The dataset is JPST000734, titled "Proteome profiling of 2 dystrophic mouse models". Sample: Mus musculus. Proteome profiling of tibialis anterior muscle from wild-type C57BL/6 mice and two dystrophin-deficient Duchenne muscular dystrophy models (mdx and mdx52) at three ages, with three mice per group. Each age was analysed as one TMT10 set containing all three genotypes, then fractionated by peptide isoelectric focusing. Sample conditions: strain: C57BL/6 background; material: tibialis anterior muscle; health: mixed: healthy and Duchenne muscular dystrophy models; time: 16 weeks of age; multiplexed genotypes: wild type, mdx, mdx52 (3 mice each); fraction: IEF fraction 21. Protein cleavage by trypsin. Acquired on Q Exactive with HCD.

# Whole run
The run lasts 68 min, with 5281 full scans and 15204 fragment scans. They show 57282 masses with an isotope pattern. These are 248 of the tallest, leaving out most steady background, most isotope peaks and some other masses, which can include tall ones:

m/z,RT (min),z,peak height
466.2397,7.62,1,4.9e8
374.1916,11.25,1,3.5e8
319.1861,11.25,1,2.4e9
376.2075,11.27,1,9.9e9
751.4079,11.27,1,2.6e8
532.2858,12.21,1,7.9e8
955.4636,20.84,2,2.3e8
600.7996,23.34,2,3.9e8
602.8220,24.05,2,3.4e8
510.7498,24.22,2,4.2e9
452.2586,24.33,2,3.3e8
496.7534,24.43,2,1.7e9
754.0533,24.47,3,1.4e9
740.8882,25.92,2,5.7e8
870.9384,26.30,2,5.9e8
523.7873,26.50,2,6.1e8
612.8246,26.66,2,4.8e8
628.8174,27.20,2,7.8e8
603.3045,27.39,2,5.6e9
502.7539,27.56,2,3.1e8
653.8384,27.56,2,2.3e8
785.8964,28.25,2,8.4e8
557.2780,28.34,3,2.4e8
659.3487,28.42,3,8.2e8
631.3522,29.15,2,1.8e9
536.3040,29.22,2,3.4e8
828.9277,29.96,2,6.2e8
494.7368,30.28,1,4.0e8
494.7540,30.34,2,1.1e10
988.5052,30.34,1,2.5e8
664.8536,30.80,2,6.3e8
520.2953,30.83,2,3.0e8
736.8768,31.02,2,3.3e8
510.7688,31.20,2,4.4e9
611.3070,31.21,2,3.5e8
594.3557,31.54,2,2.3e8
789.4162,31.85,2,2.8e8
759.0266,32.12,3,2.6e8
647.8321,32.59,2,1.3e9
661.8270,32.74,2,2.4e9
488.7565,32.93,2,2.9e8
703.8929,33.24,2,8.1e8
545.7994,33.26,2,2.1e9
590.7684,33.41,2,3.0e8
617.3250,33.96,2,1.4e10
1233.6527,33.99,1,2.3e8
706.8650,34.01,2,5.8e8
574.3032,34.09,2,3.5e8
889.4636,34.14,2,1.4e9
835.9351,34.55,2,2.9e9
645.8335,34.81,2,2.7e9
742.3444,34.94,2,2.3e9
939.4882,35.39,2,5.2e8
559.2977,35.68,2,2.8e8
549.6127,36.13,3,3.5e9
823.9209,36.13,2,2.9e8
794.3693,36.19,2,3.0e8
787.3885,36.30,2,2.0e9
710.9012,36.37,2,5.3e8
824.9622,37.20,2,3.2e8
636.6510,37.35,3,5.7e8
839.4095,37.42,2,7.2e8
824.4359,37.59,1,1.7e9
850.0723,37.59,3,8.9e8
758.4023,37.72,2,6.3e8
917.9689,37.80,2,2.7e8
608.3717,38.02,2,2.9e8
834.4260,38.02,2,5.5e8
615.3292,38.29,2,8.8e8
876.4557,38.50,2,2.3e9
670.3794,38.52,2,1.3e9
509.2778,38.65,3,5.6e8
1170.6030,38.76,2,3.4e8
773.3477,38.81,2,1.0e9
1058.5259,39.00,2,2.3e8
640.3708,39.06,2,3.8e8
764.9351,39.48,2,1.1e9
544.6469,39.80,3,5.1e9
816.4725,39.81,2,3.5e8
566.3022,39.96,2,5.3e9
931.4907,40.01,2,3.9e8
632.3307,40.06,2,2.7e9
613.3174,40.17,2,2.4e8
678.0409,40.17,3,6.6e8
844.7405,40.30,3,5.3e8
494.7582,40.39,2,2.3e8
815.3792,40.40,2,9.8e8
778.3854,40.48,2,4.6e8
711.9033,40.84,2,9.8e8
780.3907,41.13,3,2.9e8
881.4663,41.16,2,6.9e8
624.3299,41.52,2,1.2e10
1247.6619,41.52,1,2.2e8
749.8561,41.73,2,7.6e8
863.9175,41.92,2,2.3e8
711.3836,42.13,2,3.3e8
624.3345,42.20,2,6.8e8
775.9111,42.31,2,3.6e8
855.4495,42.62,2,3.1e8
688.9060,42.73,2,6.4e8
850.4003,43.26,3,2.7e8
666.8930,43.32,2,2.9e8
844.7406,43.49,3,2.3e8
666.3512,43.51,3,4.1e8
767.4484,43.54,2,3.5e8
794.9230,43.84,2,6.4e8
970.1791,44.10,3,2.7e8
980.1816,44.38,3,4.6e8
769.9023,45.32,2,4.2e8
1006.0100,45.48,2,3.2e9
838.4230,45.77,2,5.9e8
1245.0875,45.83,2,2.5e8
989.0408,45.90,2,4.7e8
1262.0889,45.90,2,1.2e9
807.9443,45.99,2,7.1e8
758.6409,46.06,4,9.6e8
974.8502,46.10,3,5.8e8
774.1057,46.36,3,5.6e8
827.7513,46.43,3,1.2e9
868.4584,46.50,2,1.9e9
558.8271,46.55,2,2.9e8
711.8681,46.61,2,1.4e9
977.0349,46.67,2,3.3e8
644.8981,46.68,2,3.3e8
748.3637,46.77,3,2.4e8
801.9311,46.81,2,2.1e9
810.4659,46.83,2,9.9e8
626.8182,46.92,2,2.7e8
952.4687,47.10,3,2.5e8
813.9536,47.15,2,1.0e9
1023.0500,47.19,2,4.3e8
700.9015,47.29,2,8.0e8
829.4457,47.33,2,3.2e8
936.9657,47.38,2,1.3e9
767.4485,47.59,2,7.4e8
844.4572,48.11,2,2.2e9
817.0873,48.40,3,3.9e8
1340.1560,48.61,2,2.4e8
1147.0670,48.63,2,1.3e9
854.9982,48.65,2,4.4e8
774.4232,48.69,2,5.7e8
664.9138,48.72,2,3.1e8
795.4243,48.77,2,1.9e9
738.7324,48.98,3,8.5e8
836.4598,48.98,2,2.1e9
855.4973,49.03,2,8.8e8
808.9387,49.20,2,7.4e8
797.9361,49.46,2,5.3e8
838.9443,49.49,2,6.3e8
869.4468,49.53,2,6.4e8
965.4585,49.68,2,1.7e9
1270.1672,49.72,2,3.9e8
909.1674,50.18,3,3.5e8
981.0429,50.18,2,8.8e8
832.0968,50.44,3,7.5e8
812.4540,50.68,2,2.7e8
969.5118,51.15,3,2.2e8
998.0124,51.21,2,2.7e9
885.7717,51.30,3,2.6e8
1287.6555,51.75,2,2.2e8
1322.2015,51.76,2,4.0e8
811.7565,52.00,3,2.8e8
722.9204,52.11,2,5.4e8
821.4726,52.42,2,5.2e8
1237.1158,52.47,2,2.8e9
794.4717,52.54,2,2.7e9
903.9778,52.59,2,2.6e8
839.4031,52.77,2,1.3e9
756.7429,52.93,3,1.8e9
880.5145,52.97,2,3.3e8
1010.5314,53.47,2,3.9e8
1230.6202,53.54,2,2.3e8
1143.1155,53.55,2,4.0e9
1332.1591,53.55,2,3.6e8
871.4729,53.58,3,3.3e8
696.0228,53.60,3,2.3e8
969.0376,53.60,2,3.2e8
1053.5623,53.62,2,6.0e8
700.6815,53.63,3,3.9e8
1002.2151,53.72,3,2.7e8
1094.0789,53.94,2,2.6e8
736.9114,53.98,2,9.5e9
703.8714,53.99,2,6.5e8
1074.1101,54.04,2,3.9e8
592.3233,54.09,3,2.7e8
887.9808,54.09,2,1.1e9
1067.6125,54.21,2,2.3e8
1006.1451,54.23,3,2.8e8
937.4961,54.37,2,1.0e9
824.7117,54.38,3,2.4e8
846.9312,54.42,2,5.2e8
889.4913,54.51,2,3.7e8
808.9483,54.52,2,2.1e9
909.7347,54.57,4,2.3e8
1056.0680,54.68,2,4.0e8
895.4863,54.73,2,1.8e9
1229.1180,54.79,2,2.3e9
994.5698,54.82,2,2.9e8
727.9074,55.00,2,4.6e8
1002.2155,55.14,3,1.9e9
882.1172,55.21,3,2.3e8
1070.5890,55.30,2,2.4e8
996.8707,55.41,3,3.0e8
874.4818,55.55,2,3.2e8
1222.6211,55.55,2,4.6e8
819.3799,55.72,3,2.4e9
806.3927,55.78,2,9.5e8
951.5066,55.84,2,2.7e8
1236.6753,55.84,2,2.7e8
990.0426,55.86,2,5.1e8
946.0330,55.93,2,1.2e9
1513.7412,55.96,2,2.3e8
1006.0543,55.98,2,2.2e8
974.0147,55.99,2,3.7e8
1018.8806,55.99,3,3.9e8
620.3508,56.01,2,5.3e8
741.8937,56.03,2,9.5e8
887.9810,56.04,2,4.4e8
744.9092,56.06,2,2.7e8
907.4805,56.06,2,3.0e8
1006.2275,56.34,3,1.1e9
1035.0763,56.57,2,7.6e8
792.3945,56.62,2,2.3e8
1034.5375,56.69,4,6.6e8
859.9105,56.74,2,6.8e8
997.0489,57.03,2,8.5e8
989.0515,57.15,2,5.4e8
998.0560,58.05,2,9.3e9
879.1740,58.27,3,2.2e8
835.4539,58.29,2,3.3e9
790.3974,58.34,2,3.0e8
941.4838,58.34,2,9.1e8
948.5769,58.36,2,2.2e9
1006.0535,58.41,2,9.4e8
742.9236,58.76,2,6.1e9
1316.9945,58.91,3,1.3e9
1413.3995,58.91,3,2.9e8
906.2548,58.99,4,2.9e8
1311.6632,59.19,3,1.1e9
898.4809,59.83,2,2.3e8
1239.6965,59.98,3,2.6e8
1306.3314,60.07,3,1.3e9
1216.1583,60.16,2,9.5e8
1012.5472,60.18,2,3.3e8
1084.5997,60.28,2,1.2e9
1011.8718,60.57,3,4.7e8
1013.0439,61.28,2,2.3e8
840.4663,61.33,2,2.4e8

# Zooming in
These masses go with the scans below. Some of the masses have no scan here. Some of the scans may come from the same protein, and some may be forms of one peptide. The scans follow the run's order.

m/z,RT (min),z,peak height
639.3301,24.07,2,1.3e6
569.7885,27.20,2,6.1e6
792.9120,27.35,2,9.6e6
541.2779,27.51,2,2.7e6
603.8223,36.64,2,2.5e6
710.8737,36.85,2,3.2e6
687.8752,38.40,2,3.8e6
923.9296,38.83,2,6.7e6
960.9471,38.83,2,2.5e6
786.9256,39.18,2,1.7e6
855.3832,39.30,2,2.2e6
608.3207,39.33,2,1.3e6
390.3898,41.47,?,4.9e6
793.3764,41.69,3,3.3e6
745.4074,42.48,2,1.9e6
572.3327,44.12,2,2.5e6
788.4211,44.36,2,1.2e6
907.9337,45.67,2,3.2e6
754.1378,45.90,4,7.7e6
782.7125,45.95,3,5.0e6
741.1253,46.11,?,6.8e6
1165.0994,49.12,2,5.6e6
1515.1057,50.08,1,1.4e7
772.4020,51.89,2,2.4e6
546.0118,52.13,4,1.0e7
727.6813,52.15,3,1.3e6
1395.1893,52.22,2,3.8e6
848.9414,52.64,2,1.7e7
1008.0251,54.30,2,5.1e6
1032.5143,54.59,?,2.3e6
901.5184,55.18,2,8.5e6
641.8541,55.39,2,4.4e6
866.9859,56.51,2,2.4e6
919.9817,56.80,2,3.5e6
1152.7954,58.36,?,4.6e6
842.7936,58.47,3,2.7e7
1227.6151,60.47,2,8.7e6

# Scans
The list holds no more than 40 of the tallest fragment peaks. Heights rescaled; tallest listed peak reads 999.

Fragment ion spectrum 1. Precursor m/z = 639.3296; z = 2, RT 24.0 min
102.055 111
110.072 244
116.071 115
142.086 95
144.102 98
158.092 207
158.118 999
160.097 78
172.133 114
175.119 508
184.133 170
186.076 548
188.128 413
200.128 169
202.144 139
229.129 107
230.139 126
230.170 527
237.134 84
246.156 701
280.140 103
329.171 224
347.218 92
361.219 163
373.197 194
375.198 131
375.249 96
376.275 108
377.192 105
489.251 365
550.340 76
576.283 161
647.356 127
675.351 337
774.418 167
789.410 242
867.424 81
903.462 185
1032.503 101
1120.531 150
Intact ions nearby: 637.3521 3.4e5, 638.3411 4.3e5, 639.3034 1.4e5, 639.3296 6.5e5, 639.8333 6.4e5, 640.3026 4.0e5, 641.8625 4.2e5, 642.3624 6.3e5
Putative peptide: (+229.16)-SGDSVVEEAR (0.99)
From: Dynamin-binding protein (Dnmbp, Q6TXD4)
Peak identities: {"246.16": "y2", "230.17": "tag ion", "175.12": "y1", "489.25": "b3", "675.35": "b5", "789.41": "y7", "158.09": "y1-NH3", "903.46": "b7", "774.42": "b6", "576.28": "b4", "375.20": "y3", "647.36": "a5", "102.06": "Imm-E", "229.13": "y2-NH3", "1032.50": "b8"}

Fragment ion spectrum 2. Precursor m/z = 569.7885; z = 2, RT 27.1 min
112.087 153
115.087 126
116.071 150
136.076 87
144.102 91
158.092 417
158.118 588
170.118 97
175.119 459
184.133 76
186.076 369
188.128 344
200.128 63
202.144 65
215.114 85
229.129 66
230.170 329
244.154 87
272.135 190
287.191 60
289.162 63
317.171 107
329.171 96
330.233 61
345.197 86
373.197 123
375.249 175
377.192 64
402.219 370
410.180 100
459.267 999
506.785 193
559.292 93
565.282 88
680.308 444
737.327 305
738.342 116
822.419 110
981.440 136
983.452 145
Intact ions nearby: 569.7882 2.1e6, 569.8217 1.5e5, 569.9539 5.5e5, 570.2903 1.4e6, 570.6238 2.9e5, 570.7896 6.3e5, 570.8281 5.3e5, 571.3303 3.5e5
Putative peptide: (+229.16)-GDYDGIGGR (0.99)
From: ATP-dependent RNA helicase DDX3X (Ddx3x, Q62167)
Peak identities: {"459.27": "y5", "175.12": "y1", "680.31": "b4", "158.09": "y1-NH3", "402.22": "b2", "230.17": "tag ion", "737.33": "b5", "272.14": "y3-NH3", "112.09": "Imm-R-NH3", "565.28": "b3", "136.08": "Imm-Y", "215.11": "y2-NH3", "289.16": "y3", "287.19": "b1"}

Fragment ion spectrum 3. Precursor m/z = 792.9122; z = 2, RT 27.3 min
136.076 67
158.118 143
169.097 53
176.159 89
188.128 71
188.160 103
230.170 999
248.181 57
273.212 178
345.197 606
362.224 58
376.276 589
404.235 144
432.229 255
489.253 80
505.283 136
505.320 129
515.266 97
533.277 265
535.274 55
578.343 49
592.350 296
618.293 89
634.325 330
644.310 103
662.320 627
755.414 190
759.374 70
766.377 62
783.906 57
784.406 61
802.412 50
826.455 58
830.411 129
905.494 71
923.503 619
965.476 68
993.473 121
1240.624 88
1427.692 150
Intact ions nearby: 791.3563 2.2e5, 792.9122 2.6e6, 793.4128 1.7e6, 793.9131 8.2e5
Putative peptide: (+229.16)-DSTEPAYSEK(+229.16) (0.99)
From: Elongation factor 1-alpha 2 (Eef1a2, P62631)
Peak identities: {"230.17": "tag ion", "662.32": "b4", "923.50": "y6", "345.20": "b1", "376.28": "y1", "634.33": "a4", "592.35": "y3", "533.28": "b3", "432.23": "b2", "755.41": "y4", "404.24": "a2", "505.28": "a3", "505.32": "y2", "830.41": "b6", "993.47": "b7", "644.31": "b4-H2O", "515.27": "b3-H2O", "1240.62": "y9", "905.49": "y6-H2O", "759.37": "b5", "965.48": "a7", "136.08": "Imm-Y", "784.41": "precursor-H2O^2 isotope", "826.46": "y5", "783.91": "precursor-H2O^2", "169.10": "int. PA", "802.41": "a6"}

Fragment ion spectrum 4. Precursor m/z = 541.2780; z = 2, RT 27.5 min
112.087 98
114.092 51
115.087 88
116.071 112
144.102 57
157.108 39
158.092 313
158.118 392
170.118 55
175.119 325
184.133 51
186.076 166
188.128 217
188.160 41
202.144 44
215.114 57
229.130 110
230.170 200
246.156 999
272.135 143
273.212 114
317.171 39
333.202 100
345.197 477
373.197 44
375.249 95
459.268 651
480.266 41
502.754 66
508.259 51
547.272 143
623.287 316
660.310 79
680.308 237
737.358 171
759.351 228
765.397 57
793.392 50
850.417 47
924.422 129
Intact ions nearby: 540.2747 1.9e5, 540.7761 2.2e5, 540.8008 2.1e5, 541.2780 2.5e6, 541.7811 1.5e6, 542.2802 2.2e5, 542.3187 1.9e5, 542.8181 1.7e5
Against scan 2, this peptide measures about 57.02 Da lighter. Shared peaks include that scan's y1 and y5. Shifted by that mass: that scan's b2 to 345.20 (b1 here), b3 to 508.26 (b2 here), b4 to 623.29 (b3 here), b5 to 680.31 (b4 here).
Putative peptide: (+229.16)-DYDGIGGR (0.99)
From: ATP-dependent RNA helicase DDX3X (Ddx3x, Q62167) (or a close relative)
Peak identities: {"459.27": "y5", "345.20": "b1", "175.12": "y1", "623.29": "b3", "158.09": "y1-NH3", "680.31": "b4", "230.17": "tag ion", "737.36": "y7", "272.14": "y3-NH3", "112.09": "Imm-R-NH3", "215.11": "y2-NH3", "765.40": "a5", "508.26": "b2", "793.39": "b5", "850.42": "b6", "480.27": "a2", "157.11": "y1-H2O"}

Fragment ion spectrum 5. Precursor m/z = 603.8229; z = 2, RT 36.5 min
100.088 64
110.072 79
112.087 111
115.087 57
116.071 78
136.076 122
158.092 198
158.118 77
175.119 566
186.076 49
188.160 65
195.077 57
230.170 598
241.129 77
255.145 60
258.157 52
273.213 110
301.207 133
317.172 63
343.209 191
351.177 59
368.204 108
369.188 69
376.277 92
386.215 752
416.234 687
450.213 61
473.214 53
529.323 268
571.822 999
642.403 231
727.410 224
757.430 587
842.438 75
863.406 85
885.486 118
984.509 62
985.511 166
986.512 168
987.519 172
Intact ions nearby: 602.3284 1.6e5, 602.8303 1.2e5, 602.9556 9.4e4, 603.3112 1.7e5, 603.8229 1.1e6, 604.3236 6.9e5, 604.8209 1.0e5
Putative peptide: (+229.16)-ADILDQM(+15.99)R (0.99)
From: Aspartoacylase (Aspa, Q8R3P0)
Peak identities: {"571.82": "precursor-CH4SO^2", "386.22": "y3-CH4SO", "416.23": "b2", "230.17": "tag ion", "757.43": "b5", "175.12": "y1", "529.32": "b3", "642.40": "b4", "727.41": "y6-CH4SO", "158.09": "y1-NH3", "301.21": "b1", "885.49": "b6", "112.09": "Imm-R-NH3", "273.21": "a1", "842.44": "y7-CH4SO", "450.21": "y3", "258.16": "y2-CH4SO"}

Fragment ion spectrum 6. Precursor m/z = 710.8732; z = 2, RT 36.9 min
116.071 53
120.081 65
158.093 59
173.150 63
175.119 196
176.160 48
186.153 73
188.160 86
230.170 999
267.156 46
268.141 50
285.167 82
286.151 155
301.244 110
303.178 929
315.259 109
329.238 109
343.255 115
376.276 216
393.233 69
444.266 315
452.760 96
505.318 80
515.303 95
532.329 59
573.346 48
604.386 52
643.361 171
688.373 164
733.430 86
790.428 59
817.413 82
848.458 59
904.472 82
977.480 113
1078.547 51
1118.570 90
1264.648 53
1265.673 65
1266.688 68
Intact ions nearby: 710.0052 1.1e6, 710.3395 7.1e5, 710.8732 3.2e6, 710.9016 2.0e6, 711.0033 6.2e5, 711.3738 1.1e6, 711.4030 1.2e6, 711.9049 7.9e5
Putative peptide: (+229.16)-VDAQFGGVDQR (0.99)
From: Tyrosine--tRNA ligase, cytoplasmic (Yars1, Q91WQ3)
Peak identities: {"230.17": "tag ion", "303.18": "y2", "444.27": "b2", "175.12": "y1", "643.36": "b4", "286.15": "y2-NH3", "977.48": "y9", "301.24": "a1", "329.24": "b1", "515.30": "b3", "1118.57": "b9", "285.17": "y2-H2O", "904.47": "b7", "120.08": "Imm-F", "790.43": "b5", "158.09": "y1-NH3"}

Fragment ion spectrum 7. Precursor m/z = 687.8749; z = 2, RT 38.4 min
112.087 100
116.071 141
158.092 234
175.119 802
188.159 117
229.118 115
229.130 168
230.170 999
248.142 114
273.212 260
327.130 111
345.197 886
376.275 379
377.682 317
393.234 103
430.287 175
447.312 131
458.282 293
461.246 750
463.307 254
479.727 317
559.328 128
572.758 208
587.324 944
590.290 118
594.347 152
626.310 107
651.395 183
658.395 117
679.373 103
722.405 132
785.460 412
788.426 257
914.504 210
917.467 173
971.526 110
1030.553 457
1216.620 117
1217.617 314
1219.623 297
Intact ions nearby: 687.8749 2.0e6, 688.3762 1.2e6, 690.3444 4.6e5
Putative peptide: (+229.16)-DLEVVEGSAAR (0.99)
From: Myosin light chain kinase, smooth muscle (Mylk, Q6PDN3)
Peak identities: {"230.17": "tag ion", "587.32": "b3", "345.20": "b1", "175.12": "y1", "461.25": "y5", "1030.55": "y10", "785.46": "b5", "458.28": "b2", "788.43": "y8", "158.09": "y1-NH3", "914.50": "b6", "430.29": "a2", "917.47": "y9", "229.13": "y2-NH3", "559.33": "a3", "590.29": "y6", "229.12": "int. EV", "971.53": "b7", "112.09": "Imm-R-NH3"}

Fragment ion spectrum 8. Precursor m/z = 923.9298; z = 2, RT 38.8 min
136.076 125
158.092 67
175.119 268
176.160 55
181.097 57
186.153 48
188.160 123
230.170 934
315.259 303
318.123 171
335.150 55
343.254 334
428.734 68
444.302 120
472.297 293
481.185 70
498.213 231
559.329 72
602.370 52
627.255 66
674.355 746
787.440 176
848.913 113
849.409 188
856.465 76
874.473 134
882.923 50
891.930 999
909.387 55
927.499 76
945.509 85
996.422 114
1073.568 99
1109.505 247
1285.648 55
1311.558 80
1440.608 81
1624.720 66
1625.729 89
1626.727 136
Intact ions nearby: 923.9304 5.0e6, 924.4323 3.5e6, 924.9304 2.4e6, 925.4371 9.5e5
Putative peptide: (+229.16)-LESDISAQM(+15.99)EYC(+57.02)R (0.99)
From: Fibrinogen beta chain (Fgb, Q8K0E8)
Peak identities: {"891.93": "precursor-CH4SO^2", "230.17": "tag ion", "674.36": "b4", "343.25": "b1", "315.26": "a1", "472.30": "b2", "175.12": "y1", "1109.51": "y9-CH4SO", "498.21": "y3", "787.44": "b5", "318.12": "y2-NH3", "874.47": "b6", "136.08": "Imm-Y", "444.30": "a2", "996.42": "y8-CH4SO", "1073.57": "b8", "945.51": "b7", "1440.61": "y12-CH4SO", "1311.56": "y11-CH4SO", "856.47": "b6-H2O", "927.50": "b7-H2O", "559.33": "b3", "481.19": "y3-NH3", "158.09": "y1-NH3", "627.26": "y4", "909.39": "y7-CH4SO", "335.15": "y2", "1285.65": "b10-CH4SO"}

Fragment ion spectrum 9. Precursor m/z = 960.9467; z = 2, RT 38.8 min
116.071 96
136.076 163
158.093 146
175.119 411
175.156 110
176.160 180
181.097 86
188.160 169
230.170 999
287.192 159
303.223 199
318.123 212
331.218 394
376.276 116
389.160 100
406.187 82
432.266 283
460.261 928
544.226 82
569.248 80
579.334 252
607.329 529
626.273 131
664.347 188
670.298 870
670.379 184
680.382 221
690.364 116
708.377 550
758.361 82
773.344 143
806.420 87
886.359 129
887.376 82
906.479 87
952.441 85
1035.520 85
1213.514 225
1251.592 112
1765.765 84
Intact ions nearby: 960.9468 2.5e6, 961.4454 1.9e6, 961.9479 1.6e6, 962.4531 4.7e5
Putative peptide: (+229.16)-TEFTPTETDTYAC(+57.02)R (0.99)
From: Beta-2-microglobulin (B2m, P01887)
Peak identities: {"230.17": "tag ion", "460.26": "b2", "670.30": "y5", "708.38": "b4", "607.33": "b3", "175.12": "y1", "331.22": "b1", "432.27": "a2", "579.33": "a3", "1213.51": "y10", "680.38": "a4", "318.12": "y2-NH3", "303.22": "a1", "136.08": "Imm-Y", "158.09": "y1-NH3", "690.36": "b4-H2O", "1251.59": "b9", "389.16": "y3-NH3", "906.48": "b6", "952.44": "precursor-NH3^2", "1035.52": "b7", "406.19": "y3", "544.23": "int. PTETD", "569.25": "y4"}

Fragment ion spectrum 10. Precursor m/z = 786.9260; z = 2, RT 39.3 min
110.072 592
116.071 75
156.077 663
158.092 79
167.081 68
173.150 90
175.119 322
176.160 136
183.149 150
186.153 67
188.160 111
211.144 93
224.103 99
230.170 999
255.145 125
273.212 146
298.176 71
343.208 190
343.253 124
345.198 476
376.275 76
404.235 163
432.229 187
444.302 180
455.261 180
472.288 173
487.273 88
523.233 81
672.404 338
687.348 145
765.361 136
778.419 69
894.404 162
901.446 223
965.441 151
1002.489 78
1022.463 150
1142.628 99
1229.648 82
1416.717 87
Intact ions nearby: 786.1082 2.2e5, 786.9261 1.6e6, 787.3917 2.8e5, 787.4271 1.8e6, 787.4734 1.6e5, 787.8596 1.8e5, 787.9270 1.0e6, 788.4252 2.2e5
Putative peptide: (+229.16)-DSPSAVDTVPLSR (0.99)
From: GDP-D-glucose phosphorylase 1 (Gdpgp1, Q3TLS3)
Peak identities: {"230.17": "tag ion", "345.20": "b1", "672.40": "y6", "175.12": "y1", "901.45": "b7", "432.23": "b2", "455.26": "y4-NH3", "472.29": "y4", "404.24": "a2", "687.35": "b5", "158.09": "y1-NH3", "1002.49": "b8", "298.18": "int. TVP", "778.42": "precursor-NH3^2"}

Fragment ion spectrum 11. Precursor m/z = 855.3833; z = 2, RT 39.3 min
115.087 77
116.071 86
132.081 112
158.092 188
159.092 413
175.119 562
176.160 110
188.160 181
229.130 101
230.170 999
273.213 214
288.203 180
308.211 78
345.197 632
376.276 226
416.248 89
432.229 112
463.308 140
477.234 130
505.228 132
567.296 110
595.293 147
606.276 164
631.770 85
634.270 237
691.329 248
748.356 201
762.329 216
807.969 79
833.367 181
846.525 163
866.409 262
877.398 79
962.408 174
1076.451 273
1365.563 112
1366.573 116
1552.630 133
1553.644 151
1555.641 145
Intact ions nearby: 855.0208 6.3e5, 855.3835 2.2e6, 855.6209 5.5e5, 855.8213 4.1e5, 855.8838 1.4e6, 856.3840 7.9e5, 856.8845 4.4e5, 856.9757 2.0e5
Putative peptide: (+229.16)-DC(+57.02)EQAENWMAAR (0.99)
From: Spectrin alpha chain, non-erythrocytic 1 (Sptan1, P16546)
Peak identities: {"230.17": "tag ion", "345.20": "b1", "175.12": "y1", "159.09": "Imm-W", "1076.45": "b7", "634.27": "b3", "762.33": "b4", "748.36": "y6", "158.09": "y1-NH3", "833.37": "b5", "962.41": "b6", "606.28": "a3", "505.23": "b2", "477.23": "a2", "1366.57": "y11 isotope", "1365.56": "y11", "229.13": "y2-NH3", "877.40": "y7"}

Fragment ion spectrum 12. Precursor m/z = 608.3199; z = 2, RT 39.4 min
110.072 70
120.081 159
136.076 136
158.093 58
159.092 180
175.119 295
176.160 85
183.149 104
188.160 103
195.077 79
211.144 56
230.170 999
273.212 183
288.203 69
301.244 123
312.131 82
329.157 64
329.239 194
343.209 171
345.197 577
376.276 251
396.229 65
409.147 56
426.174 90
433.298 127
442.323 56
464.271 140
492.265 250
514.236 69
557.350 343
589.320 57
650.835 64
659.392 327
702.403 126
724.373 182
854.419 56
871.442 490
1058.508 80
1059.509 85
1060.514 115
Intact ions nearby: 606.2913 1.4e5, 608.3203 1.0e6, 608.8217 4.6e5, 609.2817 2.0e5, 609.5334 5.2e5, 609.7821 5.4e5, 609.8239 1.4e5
Putative peptide: (+229.16)-DFPIANGD(-18.01)R (0.90)
From: Carbonic anhydrase 2 (Ca2, P00920)
Peak identities: {"230.17": "tag ion", "345.20": "b1", "871.44": "y8", "175.12": "y1", "492.27": "b2", "724.37": "y7", "120.08": "Imm-F", "464.27": "a2", "702.40": "b4", "426.17": "y4-NH3", "312.13": "y3-NH3", "514.24": "y5", "329.16": "y3", "158.09": "y1-NH3", "589.32": "b3", "854.42": "y8-NH3"}

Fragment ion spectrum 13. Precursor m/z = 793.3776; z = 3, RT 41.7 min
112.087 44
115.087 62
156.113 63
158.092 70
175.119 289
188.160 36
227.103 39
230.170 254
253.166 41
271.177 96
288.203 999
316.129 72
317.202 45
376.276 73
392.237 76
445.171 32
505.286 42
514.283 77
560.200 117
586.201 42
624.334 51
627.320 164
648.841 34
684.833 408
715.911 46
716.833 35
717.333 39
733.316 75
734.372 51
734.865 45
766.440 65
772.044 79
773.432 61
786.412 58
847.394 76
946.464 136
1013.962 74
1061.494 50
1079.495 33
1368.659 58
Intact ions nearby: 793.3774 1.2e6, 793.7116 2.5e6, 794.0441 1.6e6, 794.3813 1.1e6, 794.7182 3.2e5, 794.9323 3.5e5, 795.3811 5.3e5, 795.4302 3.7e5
Putative peptide: (+229.16)-SM(+15.99)NLRPEEDDVPW(+31.99)EDLR (0.35); or something unlisted (0.65)
From: N-alpha-acetyltransferase 25, NatB auxiliary subunit (Naa25, Q8BWZ3), if the peptide is right
Peak identities: {"288.20": "y2", "175.12": "y1", "230.17": "tag ion", "946.46": "y7", "560.20": "int. PW(+31.99)ED", "271.18": "y2-NH3", "772.04": "precursor-CH4SO^3", "514.28": "b3-CH4SO", "847.39": "y6", "733.32": "y5-NH3", "316.13": "int. PW(+31.99)", "158.09": "y1-NH3", "1368.66": "b10-CH4SO", "1061.49": "y8", "317.20": "b1", "112.09": "Imm-R-NH3", "586.20": "int. PEEDD", "227.10": "int. PE", "717.33": "b10^2 isotope", "716.83": "b10^2", "445.17": "int. PW(+31.99)E"}

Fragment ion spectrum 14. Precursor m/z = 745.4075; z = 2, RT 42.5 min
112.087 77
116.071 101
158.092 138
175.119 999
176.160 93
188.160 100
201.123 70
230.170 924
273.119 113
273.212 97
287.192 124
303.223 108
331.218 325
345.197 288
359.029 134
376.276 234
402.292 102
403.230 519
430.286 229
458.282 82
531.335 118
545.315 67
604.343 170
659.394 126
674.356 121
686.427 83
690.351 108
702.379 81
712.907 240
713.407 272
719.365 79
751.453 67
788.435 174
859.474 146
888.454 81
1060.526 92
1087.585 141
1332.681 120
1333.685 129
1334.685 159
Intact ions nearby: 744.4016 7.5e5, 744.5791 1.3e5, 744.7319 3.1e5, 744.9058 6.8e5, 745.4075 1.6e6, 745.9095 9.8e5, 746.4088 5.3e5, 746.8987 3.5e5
Putative peptide: (+229.16)-TVTQEALDLDR (0.99)
From: Serine/threonine-protein kinase 11-interacting protein (Stk11ip, Q3TAA7)
Peak identities: {"175.12": "y1", "230.17": "tag ion", "403.23": "y3", "331.22": "b1", "430.29": "b2", "788.44": "b5", "859.47": "b6", "1087.59": "b8", "158.09": "y1-NH3", "659.39": "b4", "531.34": "b3", "273.12": "y2-NH3", "303.22": "a1", "402.29": "a2", "1060.53": "y9", "702.38": "y6", "112.09": "Imm-R-NH3", "201.12": "int. VT"}

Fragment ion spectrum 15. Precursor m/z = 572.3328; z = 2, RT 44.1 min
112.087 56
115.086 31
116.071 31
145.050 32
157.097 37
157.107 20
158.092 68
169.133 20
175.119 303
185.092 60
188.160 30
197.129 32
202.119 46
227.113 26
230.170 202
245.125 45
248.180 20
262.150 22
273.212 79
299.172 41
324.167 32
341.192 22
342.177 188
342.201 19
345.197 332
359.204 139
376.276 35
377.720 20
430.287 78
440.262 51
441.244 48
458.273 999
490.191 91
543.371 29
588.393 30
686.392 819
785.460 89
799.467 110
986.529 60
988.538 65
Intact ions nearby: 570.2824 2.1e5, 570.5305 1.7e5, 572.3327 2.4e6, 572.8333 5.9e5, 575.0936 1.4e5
Putative peptide: (+229.16)-DLLDVPSR (0.99)
From: Bestrophin-3 (Best3, Q6H1V1)
Peak identities: {"686.39": "b4", "345.20": "b1", "175.12": "y1", "230.17": "tag ion", "342.18": "y3-NH3", "359.20": "y3", "799.47": "y7", "785.46": "b5", "430.29": "a2", "158.09": "y1-NH3", "185.09": "int. PS", "112.09": "Imm-R-NH3", "440.26": "y4-H2O", "441.24": "y4-NH3", "245.13": "y2-NH3", "157.10": "int. PS-CO", "197.13": "int. VP", "543.37": "a3", "262.15": "y2", "341.19": "y3-H2O", "157.11": "y1-H2O", "169.13": "int. VP-CO", "342.20": "int. LLD"}

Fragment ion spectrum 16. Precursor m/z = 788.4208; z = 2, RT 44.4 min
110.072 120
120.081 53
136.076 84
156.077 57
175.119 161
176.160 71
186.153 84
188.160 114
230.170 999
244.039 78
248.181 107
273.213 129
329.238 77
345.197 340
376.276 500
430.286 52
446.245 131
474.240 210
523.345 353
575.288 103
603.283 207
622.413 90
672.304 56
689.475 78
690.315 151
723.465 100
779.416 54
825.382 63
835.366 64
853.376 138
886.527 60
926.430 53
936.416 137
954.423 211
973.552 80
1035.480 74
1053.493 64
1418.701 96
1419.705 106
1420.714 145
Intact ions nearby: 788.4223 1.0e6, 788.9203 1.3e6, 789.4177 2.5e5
Putative peptide: (+229.16)-DEESYTVFK(+229.16) (0.99)
From: Creatine kinase M-type (Ckm, P07310)
Peak identities: {"230.17": "tag ion", "376.28": "y1", "523.35": "y2", "345.20": "b1", "954.42": "b6", "474.24": "b2", "603.28": "b3", "690.32": "b4", "853.38": "b5", "936.42": "b6-H2O", "446.25": "a2", "575.29": "a3", "723.47": "y4", "622.41": "y3", "136.08": "Imm-Y", "973.55": "y6", "1035.48": "b7-H2O", "835.37": "b5-H2O", "1053.49": "b7", "825.38": "a5", "886.53": "y5", "672.30": "b4-H2O", "779.42": "precursor-H2O^2", "120.08": "Imm-F", "926.43": "a6"}

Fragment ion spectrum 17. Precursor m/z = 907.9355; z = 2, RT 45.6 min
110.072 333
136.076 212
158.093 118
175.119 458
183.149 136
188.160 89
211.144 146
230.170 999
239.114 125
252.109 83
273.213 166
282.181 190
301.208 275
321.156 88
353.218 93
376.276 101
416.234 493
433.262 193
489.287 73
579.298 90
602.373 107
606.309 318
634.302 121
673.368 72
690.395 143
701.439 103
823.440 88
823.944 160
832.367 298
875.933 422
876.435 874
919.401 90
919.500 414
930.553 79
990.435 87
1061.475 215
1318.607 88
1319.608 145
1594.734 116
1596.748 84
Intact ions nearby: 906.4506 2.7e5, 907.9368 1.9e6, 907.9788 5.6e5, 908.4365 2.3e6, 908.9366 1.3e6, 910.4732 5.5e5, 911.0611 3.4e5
Putative peptide: (+229.16)-ADW(+31.99)M(+15.99)DSAAPLAAYR (0.40); or something unlisted (0.60)
From: Peroxisomal acyl-coenzyme A oxidase 3 (Acox3, Q9EPL9), if the peptide is right
Peak identities: {"230.17": "tag ion", "876.44": "precursor-CH4SO^2 isotope", "416.23": "b2", "175.12": "y1", "875.93": "precursor-CH4SO^2", "919.50": "y9", "606.31": "a3", "832.37": "b5-CH4SO", "301.21": "b1", "1061.48": "b8-CH4SO", "136.08": "Imm-Y", "282.18": "int. APL", "273.21": "a1", "690.40": "y6", "634.30": "b3", "158.09": "y1-NH3", "353.22": "int. AAPL", "919.40": "b6-CH4SO", "321.16": "y2-NH3", "990.44": "b7-CH4SO", "673.37": "y6-NH3"}

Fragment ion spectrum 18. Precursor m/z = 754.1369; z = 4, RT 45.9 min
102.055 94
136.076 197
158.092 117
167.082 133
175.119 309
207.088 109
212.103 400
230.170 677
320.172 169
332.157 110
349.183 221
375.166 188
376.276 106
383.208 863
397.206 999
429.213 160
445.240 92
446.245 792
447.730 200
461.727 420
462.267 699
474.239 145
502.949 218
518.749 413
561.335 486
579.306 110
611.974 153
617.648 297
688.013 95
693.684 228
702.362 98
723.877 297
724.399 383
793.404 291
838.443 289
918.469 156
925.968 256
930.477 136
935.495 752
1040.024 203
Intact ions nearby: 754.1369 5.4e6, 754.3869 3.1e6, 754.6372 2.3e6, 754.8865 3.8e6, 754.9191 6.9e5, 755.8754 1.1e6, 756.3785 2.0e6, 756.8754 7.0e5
Putative peptide: (+229.16)-TDLN(-17.03)HENLK(+229.16)GGDDLDPNYVLSSR (0.70); or something unlisted (0.30)
From: Creatine kinase M-type (Ckm, P07310), if the peptide is right
Peak identities: {"397.21": "b5^2", "446.25": "b2", "935.50": "y8", "462.27": "y4", "230.17": "tag ion", "561.34": "y5", "461.73": "b6^2", "518.75": "b7^2", "212.10": "int. PN", "724.40": "y6", "175.12": "y1", "617.65": "b13^3", "793.40": "b5", "838.44": "y7", "925.97": "b13^2", "693.68": "b15^3", "349.18": "y3", "502.95": "b9^3", "1040.02": "b15^2", "136.08": "Imm-Y", "375.17": "int. PNY", "918.47": "y8-NH3", "474.24": "int. PNYV", "158.09": "y1-NH3", "579.31": "b12^3", "332.16": "y3-NH3", "102.06": "Imm-E", "445.24": "y4-NH3"}

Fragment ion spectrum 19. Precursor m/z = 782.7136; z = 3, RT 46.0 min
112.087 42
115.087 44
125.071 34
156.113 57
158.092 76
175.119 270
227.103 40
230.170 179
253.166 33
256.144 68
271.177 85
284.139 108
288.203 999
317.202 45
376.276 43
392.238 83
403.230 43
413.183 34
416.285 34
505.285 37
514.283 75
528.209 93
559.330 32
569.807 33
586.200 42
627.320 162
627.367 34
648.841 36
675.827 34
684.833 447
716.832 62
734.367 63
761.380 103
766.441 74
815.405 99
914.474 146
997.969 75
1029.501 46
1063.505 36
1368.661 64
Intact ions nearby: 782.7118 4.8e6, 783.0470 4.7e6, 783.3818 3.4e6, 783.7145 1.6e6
Putative peptide: (+229.16)-SM(+15.99)NLRPEEDDVPWEDLR (0.90)
From: N-alpha-acetyltransferase 25, NatB auxiliary subunit (Naa25, Q8BWZ3)
Peak identities: {"288.20": "y2", "175.12": "y1", "230.17": "tag ion", "914.47": "y7", "284.14": "int. PW", "761.38": "precursor-CH4SO^3", "815.41": "y6", "528.21": "int. PWED", "271.18": "y2-NH3", "158.09": "y1-NH3", "514.28": "b3-CH4SO", "256.14": "int. PW-CO", "1368.66": "b10-CH4SO", "716.83": "b10^2", "1029.50": "y8", "317.20": "b1", "403.23": "y3", "586.20": "int. PEEDD", "112.09": "Imm-R-NH3", "227.10": "int. PE", "627.37": "b4-CH4SO", "413.18": "int. PWE"}

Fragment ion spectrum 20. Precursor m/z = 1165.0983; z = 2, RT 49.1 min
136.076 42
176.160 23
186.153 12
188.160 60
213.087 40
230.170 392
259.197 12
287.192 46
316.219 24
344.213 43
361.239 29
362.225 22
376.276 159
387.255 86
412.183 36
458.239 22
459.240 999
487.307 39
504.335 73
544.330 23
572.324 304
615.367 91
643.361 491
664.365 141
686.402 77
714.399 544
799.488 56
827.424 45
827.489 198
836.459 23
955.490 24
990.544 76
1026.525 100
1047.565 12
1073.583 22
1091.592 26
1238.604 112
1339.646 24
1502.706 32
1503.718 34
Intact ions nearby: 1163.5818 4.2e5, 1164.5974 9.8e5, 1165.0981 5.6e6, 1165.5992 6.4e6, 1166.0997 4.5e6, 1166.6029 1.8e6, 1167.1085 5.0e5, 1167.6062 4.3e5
Putative peptide: (+229.16)-GGDLAAIYTPDAQYC(+57.02)QK(+229.16) (0.99)
From: Plasma kallikrein (Klkb1, P26262)
Peak identities: {"459.24": "b3", "714.40": "b6", "643.36": "b5", "230.17": "tag ion", "572.32": "b4", "827.49": "b7", "376.28": "y1", "664.37": "y3", "1238.60": "y8", "1026.53": "y6", "615.37": "a5", "686.40": "a6", "990.54": "b8", "504.34": "y2", "799.49": "a7", "287.19": "b1", "827.42": "y4", "344.21": "b2", "136.08": "Imm-Y", "213.09": "int. PD", "487.31": "y2-NH3", "412.18": "int. PDAQ", "1503.72": "y10 isotope", "1502.71": "y10", "1091.59": "b9", "1339.65": "y9", "316.22": "a2", "955.49": "y5", "544.33": "a4", "1073.58": "b9-H2O", "259.20": "a1"}

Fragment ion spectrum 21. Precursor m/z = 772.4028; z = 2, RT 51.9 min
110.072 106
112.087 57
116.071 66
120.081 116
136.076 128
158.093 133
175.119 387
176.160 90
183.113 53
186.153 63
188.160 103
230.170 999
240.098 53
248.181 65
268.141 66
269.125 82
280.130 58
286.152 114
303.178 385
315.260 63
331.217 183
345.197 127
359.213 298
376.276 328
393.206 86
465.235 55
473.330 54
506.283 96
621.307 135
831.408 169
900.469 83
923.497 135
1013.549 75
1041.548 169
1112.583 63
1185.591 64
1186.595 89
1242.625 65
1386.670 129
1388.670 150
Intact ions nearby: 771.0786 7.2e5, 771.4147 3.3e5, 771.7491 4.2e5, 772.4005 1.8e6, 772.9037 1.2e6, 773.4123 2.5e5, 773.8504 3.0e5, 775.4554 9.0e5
Putative peptide: (+229.16)-EFDD(-18.01)LPLAEQR (0.85); or something unlisted (0.15)
From: Sarcoplasmic/endoplasmic reticulum calcium ATPase 1 (Atp2a1, Q8R429)
Peak identities: {"230.17": "tag ion", "175.12": "y1", "303.18": "y2", "359.21": "b1", "331.22": "a1", "831.41": "b5", "1041.55": "b7", "621.31": "b3", "923.50": "y8", "158.09": "y1-NH3", "120.08": "Imm-F", "286.15": "y2-NH3", "506.28": "b2", "1186.60": "y10 isotope", "1013.55": "a7", "1185.59": "y10", "1112.58": "b8", "112.09": "Imm-R-NH3"}

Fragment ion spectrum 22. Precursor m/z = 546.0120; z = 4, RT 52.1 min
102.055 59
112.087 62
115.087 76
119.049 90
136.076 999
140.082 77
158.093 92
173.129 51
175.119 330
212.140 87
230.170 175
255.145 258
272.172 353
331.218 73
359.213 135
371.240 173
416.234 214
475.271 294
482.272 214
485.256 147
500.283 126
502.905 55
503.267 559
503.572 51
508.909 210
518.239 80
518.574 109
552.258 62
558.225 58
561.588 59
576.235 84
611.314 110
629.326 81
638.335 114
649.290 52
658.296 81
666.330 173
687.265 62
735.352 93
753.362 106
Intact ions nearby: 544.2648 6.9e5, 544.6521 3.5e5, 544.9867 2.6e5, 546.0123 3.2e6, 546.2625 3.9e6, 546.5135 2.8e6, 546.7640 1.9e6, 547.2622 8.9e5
Putative peptide: (+229.16)-EGSYSISVLYGEEEVPR and a calcium ion in place of two protons (+37.947 Da), position not fixed by the fragments (0.90)
From: Filamin-A (Flna, Q8BTM8)
Peak identities: {"136.08": "Imm-Y", "503.27": "b3", "272.17": "y2", "175.12": "y1", "475.27": "a3", "255.15": "y2-NH3", "482.27": "y4-H2O", "416.23": "b2", "230.17": "tag ion", "371.24": "y3", "666.33": "b4", "485.26": "b3-H2O", "359.21": "b1", "500.28": "y4", "638.34": "a4", "611.31": "y5-H2O", "753.36": "b5", "735.35": "b5-H2O", "158.09": "y1-NH3", "629.33": "y5", "658.30": "y11^2", "331.22": "a1", "112.09": "Imm-R-NH3", "102.06": "Imm-E", "649.29": "y11-H2O^2"}

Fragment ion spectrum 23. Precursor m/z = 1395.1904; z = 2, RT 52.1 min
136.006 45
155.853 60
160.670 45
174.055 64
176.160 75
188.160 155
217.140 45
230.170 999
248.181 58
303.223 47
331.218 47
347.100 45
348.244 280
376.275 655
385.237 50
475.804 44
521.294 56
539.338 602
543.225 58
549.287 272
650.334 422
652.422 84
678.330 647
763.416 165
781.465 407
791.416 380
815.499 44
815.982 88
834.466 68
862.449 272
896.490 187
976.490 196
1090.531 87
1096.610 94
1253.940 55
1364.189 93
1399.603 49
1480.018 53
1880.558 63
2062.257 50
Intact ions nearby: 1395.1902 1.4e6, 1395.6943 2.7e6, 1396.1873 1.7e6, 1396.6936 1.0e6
Putative peptide: (+229.16)-TW(+31.99)ELANNM(+15.99)QEAQSIDEIYK(+229.16) (0.90)
From: COP9 signalosome complex subunit 5 (Cops5, O35864)
Peak identities: {"230.17": "tag ion", "376.28": "y1", "678.33": "b3", "539.34": "y2", "650.33": "a3", "781.47": "y4", "791.42": "b4", "549.29": "b2", "862.45": "b5", "976.49": "b6", "896.49": "y5", "763.42": "a4", "1096.61": "y7", "1090.53": "b7", "652.42": "y3", "521.29": "a2", "303.22": "a1", "331.22": "b1"}

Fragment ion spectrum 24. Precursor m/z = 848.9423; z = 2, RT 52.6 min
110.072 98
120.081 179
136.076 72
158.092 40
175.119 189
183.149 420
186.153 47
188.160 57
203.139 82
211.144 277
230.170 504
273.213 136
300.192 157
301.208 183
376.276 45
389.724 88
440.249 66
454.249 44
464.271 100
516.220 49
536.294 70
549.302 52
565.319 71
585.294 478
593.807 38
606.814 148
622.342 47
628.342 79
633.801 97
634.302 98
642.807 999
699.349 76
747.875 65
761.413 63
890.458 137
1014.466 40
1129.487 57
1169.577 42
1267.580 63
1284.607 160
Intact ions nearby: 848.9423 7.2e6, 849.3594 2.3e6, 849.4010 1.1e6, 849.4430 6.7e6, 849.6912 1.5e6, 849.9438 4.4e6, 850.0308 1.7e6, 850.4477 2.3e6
Putative peptide: (+229.16)-AYTGREFDDLPLA (0.99)
From: Sarcoplasmic/endoplasmic reticulum calcium ATPase 1 (Atp2a1, Q8R429)
Peak identities: {"642.81": "b9^2", "230.17": "tag ion", "585.29": "b8^2", "183.15": "int. LP-CO", "211.14": "int. LP", "301.21": "b1", "120.08": "Imm-F", "1284.61": "b9", "300.19": "y3", "890.46": "b6-NH3", "273.21": "a1", "464.27": "b2", "634.30": "b9-H2O^2 isotope", "633.80": "b9-H2O^2", "203.14": "y2", "699.35": "b10^2", "136.08": "Imm-Y", "565.32": "b3", "747.88": "b11^2", "1267.58": "b9-NH3", "761.41": "b5-NH3", "622.34": "b4", "454.25": "b6^2", "1169.58": "b8"}

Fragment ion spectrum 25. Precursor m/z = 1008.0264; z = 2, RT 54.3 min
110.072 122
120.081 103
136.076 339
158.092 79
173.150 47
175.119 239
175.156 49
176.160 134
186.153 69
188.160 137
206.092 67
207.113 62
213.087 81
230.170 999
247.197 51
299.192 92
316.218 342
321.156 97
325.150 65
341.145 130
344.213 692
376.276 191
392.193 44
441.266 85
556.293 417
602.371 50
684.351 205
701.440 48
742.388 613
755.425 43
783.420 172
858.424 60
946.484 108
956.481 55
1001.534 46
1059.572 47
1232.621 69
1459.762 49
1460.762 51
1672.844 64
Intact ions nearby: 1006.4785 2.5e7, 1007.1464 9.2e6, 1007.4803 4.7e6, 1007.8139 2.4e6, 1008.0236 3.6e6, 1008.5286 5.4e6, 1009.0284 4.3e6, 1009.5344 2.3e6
Putative peptide: (+229.16)-NPDQVYLVDYGLAYR (0.99)
From: Serine/threonine-protein kinase VRK1 (Vrk1, Q80X41)
Peak identities: {"230.17": "tag ion", "344.21": "b1", "742.39": "y6", "556.29": "b3", "316.22": "a1", "136.08": "Imm-Y", "175.12": "y1", "684.35": "b4", "783.42": "b5", "341.15": "int. PDQ", "946.48": "b6", "321.16": "y2-NH3", "441.27": "b2", "213.09": "int. PD", "158.09": "y1-NH3", "1232.62": "y10", "956.48": "y8", "1460.76": "y12 isotope", "1459.76": "y12", "1059.57": "b7", "392.19": "y3-NH3", "755.43": "a5"}

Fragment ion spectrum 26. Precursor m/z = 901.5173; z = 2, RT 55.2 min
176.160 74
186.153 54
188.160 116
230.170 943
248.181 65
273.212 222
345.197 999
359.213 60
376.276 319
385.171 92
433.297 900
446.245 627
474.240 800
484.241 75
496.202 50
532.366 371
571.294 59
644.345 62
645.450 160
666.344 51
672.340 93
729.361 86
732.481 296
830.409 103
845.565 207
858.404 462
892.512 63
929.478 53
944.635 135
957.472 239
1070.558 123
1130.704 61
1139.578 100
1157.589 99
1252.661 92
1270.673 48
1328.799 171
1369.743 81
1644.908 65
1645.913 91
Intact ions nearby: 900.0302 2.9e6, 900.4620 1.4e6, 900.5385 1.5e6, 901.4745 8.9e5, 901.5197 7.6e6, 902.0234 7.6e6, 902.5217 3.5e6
Putative peptide: (+229.16)-DEPTGEVLSLVGK(+229.16) (0.99)
From: U5 small nuclear ribonucleoprotein 200 kDa helicase (Snrnp200, Q6P4T2)
Peak identities: {"345.20": "b1", "230.17": "tag ion", "433.30": "y2", "474.24": "b2", "446.25": "a2", "858.40": "b6", "532.37": "y3", "376.28": "y1", "732.48": "y5", "957.47": "b7", "845.57": "y6", "1328.80": "y11", "645.45": "y4", "944.64": "y7", "1070.56": "b8", "830.41": "a6", "1139.58": "b9-H2O", "1157.59": "b9", "672.34": "b4", "385.17": "int. EPTG", "1252.66": "b10-H2O", "729.36": "b5", "1369.74": "b11", "484.24": "int. PTGEV", "892.51": "precursor-H2O^2", "644.35": "a4", "1130.70": "y9", "571.29": "b3", "929.48": "a7", "1270.67": "b10"}

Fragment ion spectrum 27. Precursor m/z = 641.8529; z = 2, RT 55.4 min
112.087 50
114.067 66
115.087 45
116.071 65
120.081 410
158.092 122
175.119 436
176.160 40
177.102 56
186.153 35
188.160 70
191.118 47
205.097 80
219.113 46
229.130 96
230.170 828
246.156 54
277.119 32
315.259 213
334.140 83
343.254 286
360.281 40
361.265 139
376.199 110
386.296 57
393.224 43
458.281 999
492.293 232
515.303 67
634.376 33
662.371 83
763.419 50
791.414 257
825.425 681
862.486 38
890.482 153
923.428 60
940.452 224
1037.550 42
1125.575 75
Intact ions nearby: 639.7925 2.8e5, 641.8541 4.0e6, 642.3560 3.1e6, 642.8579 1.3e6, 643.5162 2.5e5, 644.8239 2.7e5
Putative peptide: (+229.16)-LN(+0.98)GFEVFAR (0.99)
From: Integrin alpha-V (Itgav, P43406)
Peak identities: {"458.28": "b2", "230.17": "tag ion", "825.43": "y7", "175.12": "y1", "120.08": "Imm-F", "343.25": "b1", "791.41": "b5", "492.29": "y4", "940.45": "y8", "315.26": "a1", "890.48": "b6", "158.09": "y1-NH3", "376.20": "y3-NH3", "229.13": "y2-NH3", "334.14": "int. GFE", "662.37": "b4", "205.10": "int. GF", "515.30": "b3", "923.43": "y8-NH3", "177.10": "int. GF-CO", "246.16": "y2", "112.09": "Imm-R-NH3", "763.42": "a5", "191.12": "int. FA-CO", "219.11": "int. FA", "393.22": "y3", "1037.55": "b7", "862.49": "a6", "634.38": "a4", "277.12": "int. FE"}

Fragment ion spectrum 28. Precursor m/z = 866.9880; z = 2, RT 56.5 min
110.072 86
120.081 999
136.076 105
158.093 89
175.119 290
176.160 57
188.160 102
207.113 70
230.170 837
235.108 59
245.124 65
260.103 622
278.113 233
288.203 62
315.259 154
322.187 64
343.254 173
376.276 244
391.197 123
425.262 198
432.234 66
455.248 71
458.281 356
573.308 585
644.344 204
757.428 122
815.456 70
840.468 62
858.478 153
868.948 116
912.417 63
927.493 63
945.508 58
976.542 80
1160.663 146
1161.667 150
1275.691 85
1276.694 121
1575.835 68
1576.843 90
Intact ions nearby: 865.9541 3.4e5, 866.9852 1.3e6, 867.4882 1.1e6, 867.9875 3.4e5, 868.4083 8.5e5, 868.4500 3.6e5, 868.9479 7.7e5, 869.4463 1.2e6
Putative peptide: (+229.16)-LDDALTSISAGVVSR (0.99)
From: Alkylglycerol monooxygenase (Agmo, Q8BS35)
Peak identities: {"230.17": "tag ion", "573.31": "b3", "458.28": "b2", "175.12": "y1", "644.34": "b4", "343.25": "b1", "315.26": "a1", "858.48": "b6", "1161.67": "y12 isotope", "1160.66": "y12", "757.43": "b5", "1276.69": "y13 isotope", "158.09": "y1-NH3", "1275.69": "y13", "976.54": "y10", "245.12": "y2-NH3", "927.49": "b7-H2O", "840.47": "b6-H2O", "945.51": "b7"}

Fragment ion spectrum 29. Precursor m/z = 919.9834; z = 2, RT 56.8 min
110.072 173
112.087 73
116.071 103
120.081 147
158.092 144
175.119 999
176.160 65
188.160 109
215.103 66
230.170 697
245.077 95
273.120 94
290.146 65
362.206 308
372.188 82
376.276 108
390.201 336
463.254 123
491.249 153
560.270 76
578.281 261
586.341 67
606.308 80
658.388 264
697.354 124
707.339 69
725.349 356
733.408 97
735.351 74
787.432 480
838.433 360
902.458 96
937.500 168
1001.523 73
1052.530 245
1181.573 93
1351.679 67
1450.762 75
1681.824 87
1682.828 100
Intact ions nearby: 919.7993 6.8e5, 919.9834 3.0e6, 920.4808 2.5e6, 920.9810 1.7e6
Putative peptide: (+229.16)-C(+57.02)TSFLVDELGVVDR (0.99)
From: Mitofusin-2 (Mfn2, Q80U63)
Peak identities: {"175.12": "y1", "230.17": "tag ion", "787.43": "y7", "838.43": "b5", "725.35": "b4", "390.20": "b1", "362.21": "a1", "658.39": "y6", "578.28": "b3", "1052.53": "b7", "937.50": "b6", "491.25": "b2", "120.08": "Imm-F", "158.09": "y1-NH3", "697.35": "a4", "463.25": "a2", "902.46": "y8", "245.08": "int. DE", "273.12": "y2-NH3", "1181.57": "b8", "372.19": "y3-NH3", "560.27": "b3-H2O", "112.09": "Imm-R-NH3", "1001.52": "y9", "707.34": "b4-H2O", "1351.68": "b10", "215.10": "int. VD", "290.15": "y2"}

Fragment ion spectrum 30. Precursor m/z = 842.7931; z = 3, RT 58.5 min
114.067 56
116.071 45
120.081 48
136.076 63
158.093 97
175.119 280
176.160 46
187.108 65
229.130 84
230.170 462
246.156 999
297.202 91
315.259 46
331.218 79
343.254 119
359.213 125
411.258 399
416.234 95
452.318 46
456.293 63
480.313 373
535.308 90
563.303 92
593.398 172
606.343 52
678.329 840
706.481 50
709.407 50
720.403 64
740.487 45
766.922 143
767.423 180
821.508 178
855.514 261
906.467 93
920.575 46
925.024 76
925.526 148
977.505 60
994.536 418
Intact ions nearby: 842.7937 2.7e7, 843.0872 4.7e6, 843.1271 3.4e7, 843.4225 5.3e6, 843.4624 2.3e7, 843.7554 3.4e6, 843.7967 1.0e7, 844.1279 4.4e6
Putative peptide: (+229.16)-EGFDPSVVK(+229.16)DPLFYLDAR (0.90)
From: Long-chain fatty acid transport protein 4 (Slc27a4, Q91VE0)
Peak identities: {"246.16": "y2", "678.33": "b4", "230.17": "tag ion", "994.54": "y8", "175.12": "y1", "855.51": "int. PSVVK(+229.16)D", "767.42": "b10^2 isotope", "925.53": "y14^2 isotope", "766.92": "b10^2", "359.21": "b1", "158.09": "y1-NH3", "416.23": "b2", "563.30": "b3", "535.31": "a3", "229.13": "y2-NH3", "331.22": "a1", "925.02": "y14^2", "187.11": "int. SV", "136.08": "Imm-Y", "977.51": "y8-NH3", "709.41": "b9^2", "120.08": "Imm-F", "740.49": "int. PSVVK(+229.16)"}

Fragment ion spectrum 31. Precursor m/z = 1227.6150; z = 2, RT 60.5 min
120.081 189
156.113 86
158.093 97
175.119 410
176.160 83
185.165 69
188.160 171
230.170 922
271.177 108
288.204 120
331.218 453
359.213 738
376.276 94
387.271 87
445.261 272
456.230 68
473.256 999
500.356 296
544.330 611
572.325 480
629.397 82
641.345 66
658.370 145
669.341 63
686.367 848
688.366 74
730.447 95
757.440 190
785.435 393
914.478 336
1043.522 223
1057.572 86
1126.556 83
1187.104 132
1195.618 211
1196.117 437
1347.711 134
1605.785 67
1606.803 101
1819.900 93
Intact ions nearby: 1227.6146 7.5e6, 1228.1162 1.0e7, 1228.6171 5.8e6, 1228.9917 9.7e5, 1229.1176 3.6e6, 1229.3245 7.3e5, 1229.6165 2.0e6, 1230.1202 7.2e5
Putative peptide: (+229.16)-ENVNVEEM(+15.99)FNC(+57.02)ITELVLR (0.99)
From: Ras-related protein Rab-35 (Rab35, Q6PHN9)
Peak identities: {"473.26": "b2", "230.17": "tag ion", "686.37": "b4", "359.21": "b1", "544.33": "a3", "572.33": "b3", "331.22": "a1", "1196.12": "precursor-CH4SO^2 isotope", "175.12": "y1", "785.44": "b5", "914.48": "b6", "500.36": "y4", "445.26": "a2", "1043.52": "b7", "1195.62": "precursor-CH4SO^2", "757.44": "a5", "120.08": "Imm-F", "658.37": "a4", "1347.71": "y11-CH4SO", "288.20": "y2", "271.18": "y2-NH3", "158.09": "y1-NH3", "730.45": "y6", "387.27": "y3", "1126.56": "b8-CH4SO", "629.40": "y5", "456.23": "b2-NH3", "1605.79": "y13-CH4SO", "669.34": "b4-NH3"}

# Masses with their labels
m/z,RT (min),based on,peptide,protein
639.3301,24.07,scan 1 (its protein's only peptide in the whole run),(+229.16)-SGDSVVEEAR,Dnmbp (rests on one peptide)
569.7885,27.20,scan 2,(+229.16)-GDYDGIGGR,Ddx3x
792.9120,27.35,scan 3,(+229.16)-DSTEPAYSEK(+229.16),Eef1a2
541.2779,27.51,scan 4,(+229.16)-DYDGIGGR,Ddx3x (or a close relative)
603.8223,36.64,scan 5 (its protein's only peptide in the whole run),(+229.16)-ADILDQM(+15.99)R,Aspa (rests on one peptide)
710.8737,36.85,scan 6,(+229.16)-VDAQFGGVDQR,Yars1
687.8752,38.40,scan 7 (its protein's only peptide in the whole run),(+229.16)-DLEVVEGSAAR,Mylk (rests on one peptide)
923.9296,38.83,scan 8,(+229.16)-LESDISAQM(+15.99)EYC(+57.02)R,Fgb
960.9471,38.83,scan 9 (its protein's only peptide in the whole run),(+229.16)-TEFTPTETDTYAC(+57.02)R,B2m (rests on one peptide)
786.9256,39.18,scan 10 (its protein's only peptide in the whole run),(+229.16)-DSPSAVDTVPLSR,Gdpgp1 (rests on one peptide)
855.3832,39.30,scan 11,(+229.16)-DC(+57.02)EQAENWMAAR,Sptan1
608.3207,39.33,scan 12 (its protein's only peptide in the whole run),(+229.16)-DFPIANGD(-18.01)R,Ca2 (rests on one peptide)
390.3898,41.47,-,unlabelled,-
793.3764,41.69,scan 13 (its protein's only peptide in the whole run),(+229.16)-SM(+15.99)NLRPEEDDVPW(+31.99)EDLR (only a guess),"Naa25, if the peptide is right (rests on one peptide)"
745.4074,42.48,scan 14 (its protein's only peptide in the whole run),(+229.16)-TVTQEALDLDR,Stk11ip (rests on one peptide)
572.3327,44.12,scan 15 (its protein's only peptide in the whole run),(+229.16)-DLLDVPSR,Best3 (rests on one peptide)
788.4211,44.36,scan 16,(+229.16)-DEESYTVFK(+229.16),Ckm
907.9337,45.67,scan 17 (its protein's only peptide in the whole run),(+229.16)-ADW(+31.99)M(+15.99)DSAAPLAAYR (only a guess),"Acox3, if the peptide is right (rests on one peptide)"
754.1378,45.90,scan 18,(+229.16)-TDLN(-17.03)HENLK(+229.16)GGDDLDPNYVLSSR (uncertain),"Ckm, if the peptide is right"
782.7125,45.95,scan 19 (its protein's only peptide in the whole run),(+229.16)-SM(+15.99)NLRPEEDDVPWEDLR,Naa25 (rests on one peptide)
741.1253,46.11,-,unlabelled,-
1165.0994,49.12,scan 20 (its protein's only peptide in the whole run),(+229.16)-GGDLAAIYTPDAQYC(+57.02)QK(+229.16),Klkb1 (rests on one peptide)
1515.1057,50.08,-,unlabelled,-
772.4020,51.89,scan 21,(+229.16)-EFDD(-18.01)LPLAEQR,Atp2a1
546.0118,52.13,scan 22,"(+229.16)-EGSYSISVLYGEEEVPR plus a calcium ion in place of two protons (+37.947 Da), site not determined",Flna
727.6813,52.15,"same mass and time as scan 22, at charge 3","(+229.16)-EGSYSISVLYGEEEVPR and a calcium ion in place of two protons (+37.947 Da), position not fixed by the fragments",Flna
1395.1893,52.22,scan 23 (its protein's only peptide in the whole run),(+229.16)-TW(+31.99)ELANNM(+15.99)QEAQSIDEIYK(+229.16),Cops5 (rests on one peptide)
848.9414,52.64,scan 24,(+229.16)-AYTGREFDDLPLA,Atp2a1
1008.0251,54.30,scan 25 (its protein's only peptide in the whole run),(+229.16)-NPDQVYLVDYGLAYR,Vrk1 (rests on one peptide)
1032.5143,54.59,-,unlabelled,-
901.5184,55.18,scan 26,(+229.16)-DEPTGEVLSLVGK(+229.16),Snrnp200
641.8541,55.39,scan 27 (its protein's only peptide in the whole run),(+229.16)-LN(+0.98)GFEVFAR,Itgav (rests on one peptide)
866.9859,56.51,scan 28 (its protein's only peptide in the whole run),(+229.16)-LDDALTSISAGVVSR,Agmo (rests on one peptide)
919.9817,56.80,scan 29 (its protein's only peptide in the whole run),(+229.16)-C(+57.02)TSFLVDELGVVDR,Mfn2 (rests on one peptide)
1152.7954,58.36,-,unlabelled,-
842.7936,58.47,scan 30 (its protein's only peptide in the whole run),(+229.16)-EGFDPSVVK(+229.16)DPLFYLDAR,Slc27a4 (rests on one peptide)
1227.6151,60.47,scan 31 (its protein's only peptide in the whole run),(+229.16)-ENVNVEEM(+15.99)FNC(+57.02)ITELVLR,Rab35 (rests on one peptide)

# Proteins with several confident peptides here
- Scans 2 and 4: 2 peptides of ATP-dependent RNA helicase DDX3X (Ddx3x, Q62167). These scans cover residues 102-110 of its 662 residues. 1 of the peptides could also come from a close relative.
- Scans 21 and 24: 2 peptides of Sarcoplasmic/endoplasmic reticulum calcium ATPase 1 (Atp2a1, Q8R429). These scans cover residues 652-667 of its 994 residues.